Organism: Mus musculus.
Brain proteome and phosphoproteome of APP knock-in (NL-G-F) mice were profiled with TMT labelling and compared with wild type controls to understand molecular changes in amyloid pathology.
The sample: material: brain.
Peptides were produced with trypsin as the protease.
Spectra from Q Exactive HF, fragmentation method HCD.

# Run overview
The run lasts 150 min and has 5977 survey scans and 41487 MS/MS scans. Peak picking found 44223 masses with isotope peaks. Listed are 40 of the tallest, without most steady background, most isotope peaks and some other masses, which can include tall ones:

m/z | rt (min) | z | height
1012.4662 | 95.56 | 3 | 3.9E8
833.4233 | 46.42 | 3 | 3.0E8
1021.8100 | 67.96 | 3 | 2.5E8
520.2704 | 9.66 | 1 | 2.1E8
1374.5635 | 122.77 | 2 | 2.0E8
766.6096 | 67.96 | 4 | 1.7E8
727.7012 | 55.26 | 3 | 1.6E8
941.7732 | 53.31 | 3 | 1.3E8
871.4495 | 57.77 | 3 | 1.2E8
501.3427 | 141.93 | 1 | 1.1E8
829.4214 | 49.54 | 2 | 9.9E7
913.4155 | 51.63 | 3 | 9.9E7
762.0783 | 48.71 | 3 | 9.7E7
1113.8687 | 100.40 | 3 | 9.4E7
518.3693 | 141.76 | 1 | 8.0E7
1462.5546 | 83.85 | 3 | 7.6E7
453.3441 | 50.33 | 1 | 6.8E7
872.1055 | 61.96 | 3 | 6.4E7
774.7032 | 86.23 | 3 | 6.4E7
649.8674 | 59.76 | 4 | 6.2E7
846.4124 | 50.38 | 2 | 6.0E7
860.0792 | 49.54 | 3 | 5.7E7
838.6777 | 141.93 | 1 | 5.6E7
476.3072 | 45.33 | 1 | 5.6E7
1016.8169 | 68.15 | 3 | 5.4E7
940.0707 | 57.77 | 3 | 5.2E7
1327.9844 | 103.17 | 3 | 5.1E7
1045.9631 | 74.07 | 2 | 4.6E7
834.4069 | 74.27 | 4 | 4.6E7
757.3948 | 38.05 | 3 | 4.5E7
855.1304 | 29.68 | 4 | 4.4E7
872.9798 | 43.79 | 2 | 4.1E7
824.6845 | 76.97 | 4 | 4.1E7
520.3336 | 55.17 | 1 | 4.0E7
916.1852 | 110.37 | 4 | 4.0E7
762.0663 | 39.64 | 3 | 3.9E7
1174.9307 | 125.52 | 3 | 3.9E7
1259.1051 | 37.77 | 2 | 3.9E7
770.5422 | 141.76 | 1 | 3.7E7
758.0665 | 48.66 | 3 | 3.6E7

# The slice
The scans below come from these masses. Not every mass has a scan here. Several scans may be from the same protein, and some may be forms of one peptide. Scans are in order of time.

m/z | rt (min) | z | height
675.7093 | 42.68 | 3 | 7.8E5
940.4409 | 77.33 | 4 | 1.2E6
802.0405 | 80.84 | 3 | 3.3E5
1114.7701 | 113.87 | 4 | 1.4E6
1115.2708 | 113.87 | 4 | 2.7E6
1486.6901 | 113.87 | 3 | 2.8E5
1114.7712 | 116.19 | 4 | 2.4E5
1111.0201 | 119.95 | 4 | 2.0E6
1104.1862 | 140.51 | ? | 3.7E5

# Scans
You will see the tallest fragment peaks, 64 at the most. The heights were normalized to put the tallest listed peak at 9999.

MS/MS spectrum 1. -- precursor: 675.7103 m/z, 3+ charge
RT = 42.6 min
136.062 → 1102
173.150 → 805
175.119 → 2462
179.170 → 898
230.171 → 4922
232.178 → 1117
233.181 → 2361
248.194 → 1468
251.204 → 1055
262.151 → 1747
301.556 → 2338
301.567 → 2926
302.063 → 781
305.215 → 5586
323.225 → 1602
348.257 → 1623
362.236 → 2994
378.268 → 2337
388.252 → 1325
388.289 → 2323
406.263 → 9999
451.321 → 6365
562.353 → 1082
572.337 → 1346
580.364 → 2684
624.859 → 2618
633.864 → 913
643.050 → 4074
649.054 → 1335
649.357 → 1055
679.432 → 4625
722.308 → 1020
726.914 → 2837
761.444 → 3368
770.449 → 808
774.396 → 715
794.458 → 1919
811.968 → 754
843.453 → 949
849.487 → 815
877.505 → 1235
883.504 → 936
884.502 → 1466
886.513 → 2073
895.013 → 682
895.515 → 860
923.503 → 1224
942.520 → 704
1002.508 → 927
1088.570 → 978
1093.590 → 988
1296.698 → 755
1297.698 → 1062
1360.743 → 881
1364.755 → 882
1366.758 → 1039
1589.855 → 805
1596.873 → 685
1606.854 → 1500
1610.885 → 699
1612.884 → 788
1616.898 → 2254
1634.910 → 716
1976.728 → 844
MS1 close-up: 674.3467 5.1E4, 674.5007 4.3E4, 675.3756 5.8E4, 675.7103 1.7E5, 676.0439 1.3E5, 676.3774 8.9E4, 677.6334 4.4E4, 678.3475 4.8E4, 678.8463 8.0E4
Best match: (+304.21)-TPS(+79.97)K(+304.21)EDVEK(+304.21) - 95%
Peak assignments: 305.215 tag ion, 378.268 a1, 406.263 b1, 451.321 y1, 562.353 y2-H2O, 572.337 b3-H3PO4, 580.364 y2, 624.859 b6-H3PO4^2+, 643.050 parent-H3PO4^3+, 679.432 y3, 761.444 y8-H3PO4^2+, 794.458 y4, 923.503 y5

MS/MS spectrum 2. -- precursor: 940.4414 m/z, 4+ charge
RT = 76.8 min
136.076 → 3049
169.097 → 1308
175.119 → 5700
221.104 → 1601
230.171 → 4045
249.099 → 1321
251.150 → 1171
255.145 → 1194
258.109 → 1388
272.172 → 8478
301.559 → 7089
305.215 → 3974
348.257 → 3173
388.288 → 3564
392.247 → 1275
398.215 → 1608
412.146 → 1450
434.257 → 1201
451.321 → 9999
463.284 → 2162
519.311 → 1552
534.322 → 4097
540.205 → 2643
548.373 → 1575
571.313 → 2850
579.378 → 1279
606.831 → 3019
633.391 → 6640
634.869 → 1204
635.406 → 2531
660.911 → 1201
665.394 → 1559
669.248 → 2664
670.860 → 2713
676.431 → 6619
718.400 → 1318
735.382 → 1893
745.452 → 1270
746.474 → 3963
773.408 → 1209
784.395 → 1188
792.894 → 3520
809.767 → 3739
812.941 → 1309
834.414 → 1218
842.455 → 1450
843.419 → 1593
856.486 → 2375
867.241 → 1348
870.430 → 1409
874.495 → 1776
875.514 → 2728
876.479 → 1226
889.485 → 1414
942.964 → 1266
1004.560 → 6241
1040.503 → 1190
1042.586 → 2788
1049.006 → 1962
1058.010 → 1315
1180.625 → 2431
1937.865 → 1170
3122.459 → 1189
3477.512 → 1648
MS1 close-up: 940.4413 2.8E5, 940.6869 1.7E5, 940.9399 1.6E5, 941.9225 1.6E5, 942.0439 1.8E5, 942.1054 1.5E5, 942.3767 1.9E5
Best match: (+304.21)-SAAVLEEHAQEDTAQETHLSS(+79.97)PAES(+79.97)PQK(+304.21) - 60%; (+304.21)-SAAVLEEHAQEDTAQETHLS(+79.97)SPAES(+79.97)PQK(+304.21) - 20%; (+304.21)-SAAVLEEHAQEDT(+79.97)AQETHLSSPAES(+79.97)PQK(+304.21) - 10%; (+304.21)-SAAVLEEHAQEDTAQET(+79.97)HLSSPAES(+79.97)PQK(+304.21) - 5%
Peak assignments (best match): 169.097 PA internal, 251.150 HL internal, 258.109 QE internal, 305.215 tag ion, 392.247 b1, 451.321 y1, 463.284 b2, 534.322 b3, 571.313 b8^2+, 579.378 y2, 606.831 b9^2+, 633.391 b4, 670.860 b10^2+, 676.431 y3, 735.382 b11^2+, 745.452 y4-H3PO4, 746.474 b5, 792.894 b12^2+, 834.414 b13-H2O^2+, 870.430 b14-NH3^2+, 874.495 y5-H3PO4, 875.514 b6, 942.964 b15^2+, 1004.560 b7, 1042.586 y7-H3PO4, 1049.006 b17-H2O^2+, 1058.010 b17^2+

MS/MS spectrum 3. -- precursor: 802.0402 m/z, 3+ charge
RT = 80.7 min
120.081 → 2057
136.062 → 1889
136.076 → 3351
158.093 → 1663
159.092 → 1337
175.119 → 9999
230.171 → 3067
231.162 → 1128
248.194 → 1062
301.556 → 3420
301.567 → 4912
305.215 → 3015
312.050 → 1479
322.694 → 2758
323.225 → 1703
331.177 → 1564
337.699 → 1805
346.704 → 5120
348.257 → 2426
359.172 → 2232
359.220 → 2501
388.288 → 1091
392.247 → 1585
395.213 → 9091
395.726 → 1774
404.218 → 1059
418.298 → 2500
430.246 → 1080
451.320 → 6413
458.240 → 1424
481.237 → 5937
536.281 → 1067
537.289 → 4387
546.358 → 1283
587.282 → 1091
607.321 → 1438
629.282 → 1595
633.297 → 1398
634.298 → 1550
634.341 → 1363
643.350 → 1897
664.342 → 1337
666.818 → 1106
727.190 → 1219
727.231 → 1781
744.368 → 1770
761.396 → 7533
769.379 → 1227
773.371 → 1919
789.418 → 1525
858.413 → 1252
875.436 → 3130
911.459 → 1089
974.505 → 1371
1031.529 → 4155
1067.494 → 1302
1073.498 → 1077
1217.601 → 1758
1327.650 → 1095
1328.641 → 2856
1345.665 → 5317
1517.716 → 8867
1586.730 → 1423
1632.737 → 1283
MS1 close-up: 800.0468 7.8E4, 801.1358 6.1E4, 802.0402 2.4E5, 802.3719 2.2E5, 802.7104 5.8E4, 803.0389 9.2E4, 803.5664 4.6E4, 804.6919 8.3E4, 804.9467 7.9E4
Best match: (+304.21)-SGS(+79.97)RN(+0.98)GDQWGVNPGGFVER - 90%
Peak assignments: 120.081 immonium F, 158.093 y1-NH3, 159.092 immonium W, 175.119 y1, 305.215 tag ion, 337.699 b4-H3PO4^2+, 359.172 PGGF internal, 392.247 b1, 395.213 b5-H3PO4^2+, 458.240 PGGFV internal, 481.237 b7-H3PO4^2+, 587.282 PGGFVE internal, 607.321 y5, 664.342 y6, 666.818 b10-H3PO4^2+, 744.368 y7-NH3, 761.396 y7, 769.379 parent-H3PO4^3+, 773.371 b12-H3PO4^2+, 789.418 b5-H3PO4, 858.413 y8-NH3, 875.436 y8, 974.505 y9, 1031.529 y10, 1217.601 y11, 1327.650 y12-H2O, 1328.641 y12-NH3, 1345.665 y12, 1517.716 y14, 1632.737 y15

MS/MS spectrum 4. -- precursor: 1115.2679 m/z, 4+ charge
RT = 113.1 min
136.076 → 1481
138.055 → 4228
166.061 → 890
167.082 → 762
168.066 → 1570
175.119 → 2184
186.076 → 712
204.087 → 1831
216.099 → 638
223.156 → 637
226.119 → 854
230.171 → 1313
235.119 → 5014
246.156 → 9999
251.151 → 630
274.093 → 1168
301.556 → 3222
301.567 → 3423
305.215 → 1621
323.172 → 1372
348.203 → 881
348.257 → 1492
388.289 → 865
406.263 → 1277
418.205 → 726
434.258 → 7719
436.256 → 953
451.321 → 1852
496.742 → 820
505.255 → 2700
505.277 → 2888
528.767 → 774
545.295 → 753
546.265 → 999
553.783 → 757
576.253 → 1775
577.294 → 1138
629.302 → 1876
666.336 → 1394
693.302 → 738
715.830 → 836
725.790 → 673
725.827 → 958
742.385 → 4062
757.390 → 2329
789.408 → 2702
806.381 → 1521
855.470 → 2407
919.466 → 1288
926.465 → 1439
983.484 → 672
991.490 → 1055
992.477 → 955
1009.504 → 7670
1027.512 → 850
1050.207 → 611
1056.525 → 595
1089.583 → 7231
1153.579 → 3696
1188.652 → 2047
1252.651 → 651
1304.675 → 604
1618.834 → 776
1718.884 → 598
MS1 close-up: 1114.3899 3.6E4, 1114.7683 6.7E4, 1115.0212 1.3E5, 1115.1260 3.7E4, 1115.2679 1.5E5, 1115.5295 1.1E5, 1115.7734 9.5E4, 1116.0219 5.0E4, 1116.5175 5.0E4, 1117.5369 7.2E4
Best match: (+304.21)-EPSGNHT(+79.97)PPQLS(+79.97)PSLSQSTYTTGGSLDVPHIIM(+15.99)QGDAR selected as M+2 - 30%; (+304.21)-EPSGNHT(+79.97)PPQLSPSLSQSTYTTGGS(+79.97)LDVPHIIM(+15.99)QGDAR selected as M+2 - 10%; (+304.21)-EPSGNHT(+79.97)PPQLSPSLSQS(+79.97)TYTTGGSLDVPHIIM(+15.99)QGDAR selected as M+2 - 10%; (+304.21)-EPSGNHT(+79.97)PPQLSPSLS(+79.97)QSTYTTGGSLDVPHIIM(+15.99)QGDAR selected as M+2 - 10%
Peak assignments (best match): 136.076 immonium Y, 175.119 y1, 216.099 SQ internal, 223.156 HI-CO internal, 226.119 PQ internal, 235.119 PH internal, 246.156 y2, 251.151 HI internal, 305.215 tag ion, 323.172 PPQ internal, 348.203 PHI internal, 406.263 a1, 418.205 y4, 434.258 b1, 436.256 PPQL internal, 505.255 b7-H3PO4^2+, 528.767 y9^2+, 545.295 y10-CH4SO^2+, 546.265 y5, 553.783 b8-H3PO4^2+, 577.294 y10^2+, 629.302 y6-CH4SO, 666.336 b10-H3PO4^2+, 693.302 y6, 742.385 y7-CH4SO, 789.408 b5, 806.381 y7, 855.470 y8-CH4SO, 919.466 y8, 926.465 b6, 1009.504 b7-H3PO4, 1056.525 y9, 1089.583 y10-CH4SO, 1153.579 y10, 1188.652 y11-CH4SO, 1252.651 y11, 1718.884 y17-CH4SO

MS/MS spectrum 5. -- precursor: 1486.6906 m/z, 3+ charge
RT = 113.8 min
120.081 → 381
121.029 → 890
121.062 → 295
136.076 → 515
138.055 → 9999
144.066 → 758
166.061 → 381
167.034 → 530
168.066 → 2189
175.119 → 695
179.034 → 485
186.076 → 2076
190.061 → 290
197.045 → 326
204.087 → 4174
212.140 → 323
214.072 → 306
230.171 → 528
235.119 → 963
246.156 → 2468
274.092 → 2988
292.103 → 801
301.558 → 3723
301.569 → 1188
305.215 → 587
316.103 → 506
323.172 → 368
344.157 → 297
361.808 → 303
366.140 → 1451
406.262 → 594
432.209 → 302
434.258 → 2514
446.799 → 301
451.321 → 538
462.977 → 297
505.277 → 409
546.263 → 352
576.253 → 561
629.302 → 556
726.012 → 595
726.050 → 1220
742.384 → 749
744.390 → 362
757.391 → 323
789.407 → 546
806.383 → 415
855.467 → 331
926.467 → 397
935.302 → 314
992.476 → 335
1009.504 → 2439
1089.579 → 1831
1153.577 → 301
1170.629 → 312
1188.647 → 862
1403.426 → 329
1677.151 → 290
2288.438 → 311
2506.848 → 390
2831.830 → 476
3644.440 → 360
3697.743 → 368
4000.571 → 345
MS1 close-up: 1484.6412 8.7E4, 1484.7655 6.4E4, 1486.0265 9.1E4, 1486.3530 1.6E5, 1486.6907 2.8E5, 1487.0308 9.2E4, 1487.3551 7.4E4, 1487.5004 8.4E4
Best match: (+304.21)-EPSGNHT(+79.97)PPQLS(+79.97)PSLSQSTYTTGGSLDVPHIIM(+15.99)QGDAR selected as M+2 - 15%; (+304.21)-EPSGNHT(+79.97)PPQLSPSLSQSTYTTGGS(+79.97)LDVPHIIM(+15.99)QGDAR selected as M+2 - 5%; (+304.21)-EPSGNHT(+79.97)PPQLSPSLSQS(+79.97)TYTTGGSLDVPHIIM(+15.99)QGDAR selected as M+2 - 5%
Peak assignments (best match): 136.076 immonium Y, 175.119 y1, 246.156 y2, 305.215 tag ion, 344.157 y3-NH3, 406.262 a1, 434.258 b1, 546.263 y5, 629.302 y6-CH4SO, 742.384 y7-CH4SO, 789.407 b5, 806.383 y7, 855.467 y8-CH4SO, 926.467 b6, 1009.504 b7-H3PO4, 1089.579 y10-CH4SO, 1153.577 y10, 1188.647 y11-CH4SO

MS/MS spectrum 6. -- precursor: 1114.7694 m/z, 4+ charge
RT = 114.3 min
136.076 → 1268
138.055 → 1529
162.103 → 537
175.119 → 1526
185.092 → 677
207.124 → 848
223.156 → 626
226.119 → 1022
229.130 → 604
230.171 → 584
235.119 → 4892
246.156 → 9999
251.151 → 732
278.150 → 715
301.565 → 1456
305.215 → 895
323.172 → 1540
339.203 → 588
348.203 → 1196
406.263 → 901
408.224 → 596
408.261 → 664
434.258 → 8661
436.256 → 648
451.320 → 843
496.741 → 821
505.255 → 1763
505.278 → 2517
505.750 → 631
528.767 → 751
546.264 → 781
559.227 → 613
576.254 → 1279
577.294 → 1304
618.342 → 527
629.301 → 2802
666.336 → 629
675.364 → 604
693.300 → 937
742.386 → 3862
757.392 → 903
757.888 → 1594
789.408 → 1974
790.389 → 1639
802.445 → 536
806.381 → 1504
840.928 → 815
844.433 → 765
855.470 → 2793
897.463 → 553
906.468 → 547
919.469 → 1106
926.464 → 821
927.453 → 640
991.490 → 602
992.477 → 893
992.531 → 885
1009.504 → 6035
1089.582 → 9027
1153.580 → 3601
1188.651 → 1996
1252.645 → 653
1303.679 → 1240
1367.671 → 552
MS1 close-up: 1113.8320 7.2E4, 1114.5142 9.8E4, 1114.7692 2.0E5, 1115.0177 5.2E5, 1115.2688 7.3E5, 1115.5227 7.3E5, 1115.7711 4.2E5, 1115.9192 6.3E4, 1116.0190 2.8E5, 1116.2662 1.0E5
Best match: (+304.21)-EPSGNHT(+79.97)PPQLS(+79.97)PSLSQSTYTTGGSLDVPHIIM(+15.99)QGDAR - 35%; (+304.21)-EPSGNHT(+79.97)PPQLSPSLSQSTYTTGGS(+79.97)LDVPHIIM(+15.99)QGDAR - 10%; (+304.21)-EPSGNHT(+79.97)PPQLSPSLSQS(+79.97)TYTTGGSLDVPHIIM(+15.99)QGDAR - 10%; (+304.21)-EPSGNHT(+79.97)PPQLSPSLS(+79.97)QSTYTTGGSLDVPHIIM(+15.99)QGDAR - 10%
Peak assignments (best match): 136.076 immonium Y, 175.119 y1, 185.092 PS internal, 207.124 PH-CO internal, 223.156 HI-CO internal, 226.119 PQ internal, 229.130 y2-NH3, 235.119 PH internal, 246.156 y2, 251.151 HI internal, 305.215 tag ion, 323.172 PPQ internal, 339.203 PQL internal, 348.203 PHI internal, 406.263 a1, 434.258 b1, 436.256 PPQL internal, 505.255 b7-H3PO4^2+, 528.767 y9^2+, 546.264 y5, 577.294 y10^2+, 618.342 b3, 629.301 y6-CH4SO, 666.336 b10-H3PO4^2+, 675.364 b4, 693.300 y6, 742.386 y7-CH4SO, 789.408 b5, 806.381 y7, 855.470 y8-CH4SO, 919.469 y8, 926.464 b6, 992.531 y9-CH4SO, 1009.504 b7-H3PO4, 1089.582 y10-CH4SO, 1153.580 y10, 1188.651 y11-CH4SO, 1252.645 y11, 1303.679 y12-CH4SO, 1367.671 y12

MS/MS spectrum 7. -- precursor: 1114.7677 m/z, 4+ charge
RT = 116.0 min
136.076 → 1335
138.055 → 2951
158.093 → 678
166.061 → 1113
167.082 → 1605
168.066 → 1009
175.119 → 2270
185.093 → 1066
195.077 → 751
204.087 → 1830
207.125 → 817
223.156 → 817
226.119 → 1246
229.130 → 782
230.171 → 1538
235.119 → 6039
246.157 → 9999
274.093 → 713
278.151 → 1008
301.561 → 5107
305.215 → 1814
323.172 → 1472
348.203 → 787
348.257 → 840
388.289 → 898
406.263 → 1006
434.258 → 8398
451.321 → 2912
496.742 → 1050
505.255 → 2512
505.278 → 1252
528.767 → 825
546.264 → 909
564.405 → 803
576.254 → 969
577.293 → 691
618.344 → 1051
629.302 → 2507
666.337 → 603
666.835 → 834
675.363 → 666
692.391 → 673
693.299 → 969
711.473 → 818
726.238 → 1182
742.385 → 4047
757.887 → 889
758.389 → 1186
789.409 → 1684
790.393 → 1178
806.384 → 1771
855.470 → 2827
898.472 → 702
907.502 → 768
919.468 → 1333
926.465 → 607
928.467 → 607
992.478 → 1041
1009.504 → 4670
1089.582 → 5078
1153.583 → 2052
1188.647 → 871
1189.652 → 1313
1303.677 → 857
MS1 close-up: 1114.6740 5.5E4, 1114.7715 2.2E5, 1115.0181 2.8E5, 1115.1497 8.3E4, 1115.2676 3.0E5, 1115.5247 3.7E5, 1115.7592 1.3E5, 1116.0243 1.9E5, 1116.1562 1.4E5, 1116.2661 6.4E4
Best match: (+304.21)-EPSGNHT(+79.97)PPQLS(+79.97)PSLSQSTYTTGGSLDVPHIIM(+15.99)QGDAR - 35%; (+304.21)-EPSGNHT(+79.97)PPQLSPSLSQSTYTTGGS(+79.97)LDVPHIIM(+15.99)QGDAR - 10%; (+304.21)-EPSGNHT(+79.97)PPQLSPSLSQS(+79.97)TYTTGGSLDVPHIIM(+15.99)QGDAR - 10%; (+304.21)-EPSGNHT(+79.97)PPQLSPSLS(+79.97)QSTYTTGGSLDVPHIIM(+15.99)QGDAR - 10%
Peak assignments (best match): 136.076 immonium Y, 158.093 y1-NH3, 175.119 y1, 229.130 y2-NH3, 246.157 y2, 305.215 tag ion, 323.172 PPQ internal, 348.203 PHI internal, 406.263 a1, 434.258 b1, 505.255 b7-H3PO4^2+, 528.767 y9^2+, 546.264 y5, 577.293 y10^2+, 618.344 b3, 629.302 y6-CH4SO, 666.337 b10-H3PO4^2+, 666.835 b10-H3PO4^2+ iso1, 675.363 b4, 693.299 y6, 742.385 y7-CH4SO, 789.409 b5, 806.384 y7, 855.470 y8-CH4SO, 898.472 a6, 919.468 y8, 926.465 b6, 1009.504 b7-H3PO4, 1089.582 y10-CH4SO, 1153.583 y10, 1188.647 y11-CH4SO, 1303.677 y12-CH4SO

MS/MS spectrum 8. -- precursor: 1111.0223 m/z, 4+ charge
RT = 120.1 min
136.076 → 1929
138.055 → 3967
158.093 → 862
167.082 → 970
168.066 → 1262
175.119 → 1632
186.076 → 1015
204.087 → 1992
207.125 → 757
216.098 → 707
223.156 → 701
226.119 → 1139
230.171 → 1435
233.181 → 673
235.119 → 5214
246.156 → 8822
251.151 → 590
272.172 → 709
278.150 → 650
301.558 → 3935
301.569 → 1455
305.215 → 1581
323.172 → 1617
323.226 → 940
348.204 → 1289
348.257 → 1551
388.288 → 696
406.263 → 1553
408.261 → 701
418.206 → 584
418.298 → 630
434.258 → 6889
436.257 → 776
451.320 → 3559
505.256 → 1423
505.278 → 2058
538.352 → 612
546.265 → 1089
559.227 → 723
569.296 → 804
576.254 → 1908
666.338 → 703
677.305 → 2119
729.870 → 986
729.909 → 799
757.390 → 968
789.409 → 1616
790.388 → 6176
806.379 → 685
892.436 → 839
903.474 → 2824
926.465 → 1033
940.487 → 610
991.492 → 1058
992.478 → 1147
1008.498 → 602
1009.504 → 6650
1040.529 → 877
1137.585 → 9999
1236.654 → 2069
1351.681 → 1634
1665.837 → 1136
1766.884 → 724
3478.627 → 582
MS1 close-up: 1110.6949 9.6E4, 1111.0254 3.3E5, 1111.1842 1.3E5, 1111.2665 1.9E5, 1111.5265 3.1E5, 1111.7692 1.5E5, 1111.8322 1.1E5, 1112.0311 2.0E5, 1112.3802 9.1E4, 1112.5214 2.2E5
Best match: (+304.21)-EPSGNHT(+79.97)PPQLS(+79.97)PSLSQSTYTTGGSLDVPHIIMQGDAR selected as M+1 - 85%
Peak assignments: 136.076 immonium Y, 158.093 y1-NH3, 175.119 y1, 207.125 PH-CO internal, 216.098 SQ internal, 223.156 HI-CO internal, 226.119 PQ internal, 235.119 PH internal, 246.156 y2, 251.151 HI internal, 305.215 tag ion, 323.172 PPQ internal, 348.204 PHI internal, 406.263 a1, 418.206 y4, 434.258 b1, 436.257 PPQL internal, 505.256 b7-H3PO4^2+, 546.265 y5, 569.296 y10^2+, 666.338 b10-H3PO4^2+, 677.305 y6, 789.409 b5, 790.388 y7, 806.379 b12-H3PO4^2+, 903.474 y8, 926.465 b6, 1009.504 b7-H3PO4, 1040.529 y9, 1137.585 y10, 1236.654 y11, 1351.681 y12, 1665.837 y16, 1766.884 y17

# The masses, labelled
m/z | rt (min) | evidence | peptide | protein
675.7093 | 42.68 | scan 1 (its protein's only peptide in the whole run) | (+304.21)-TPS(+79.97)K(+304.21)EDVEK(+304.21) | R3hdm2 (rests on one peptide)
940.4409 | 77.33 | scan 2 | (+304.21)-SAAVLEEHAQEDTAQETHLSS(+79.97)PAES(+79.97)PQK(+304.21) (site uncertain) | Anks1b
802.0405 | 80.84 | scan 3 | (+304.21)-SGS(+79.97)RN(+0.98)GDQWGVNPGGFVER | Anks1b
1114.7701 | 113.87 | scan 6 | (+304.21)-EPSGNHT(+79.97)PPQLS(+79.97)PSLSQSTYTTGGSLDVPHIIM(+15.99)QGDAR (only a guess) | Anks1b, if the peptide is right
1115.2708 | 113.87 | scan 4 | (+304.21)-EPSGNHT(+79.97)PPQLS(+79.97)PSLSQSTYTTGGSLDVPHIIM(+15.99)QGDAR selected as M+2 (only a guess) | Anks1b, if the peptide is right
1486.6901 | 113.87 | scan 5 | (+304.21)-EPSGNHT(+79.97)PPQLS(+79.97)PSLSQSTYTTGGSLDVPHIIM(+15.99)QGDAR selected as M+2 (only a guess) | Anks1b, if the peptide is right
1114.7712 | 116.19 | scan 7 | (+304.21)-EPSGNHT(+79.97)PPQLS(+79.97)PSLSQSTYTTGGSLDVPHIIM(+15.99)QGDAR (only a guess) | Anks1b, if the peptide is right
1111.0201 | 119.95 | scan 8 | (+304.21)-EPSGNHT(+79.97)PPQLS(+79.97)PSLSQSTYTTGGSLDVPHIIMQGDAR selected as M+1 | Anks1b
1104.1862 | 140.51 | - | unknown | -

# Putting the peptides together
- Scans 2, 3 and 8: 3 peptides of Ankyrin repeat and sterile alpha motif domain-containing protein 1B (Anks1b, Q8BIZ1). These scans cover residues 291-318, 694-712 and 962-999 of its 1259 residues. Scans 4, 5, 6 and 7 may belong here too.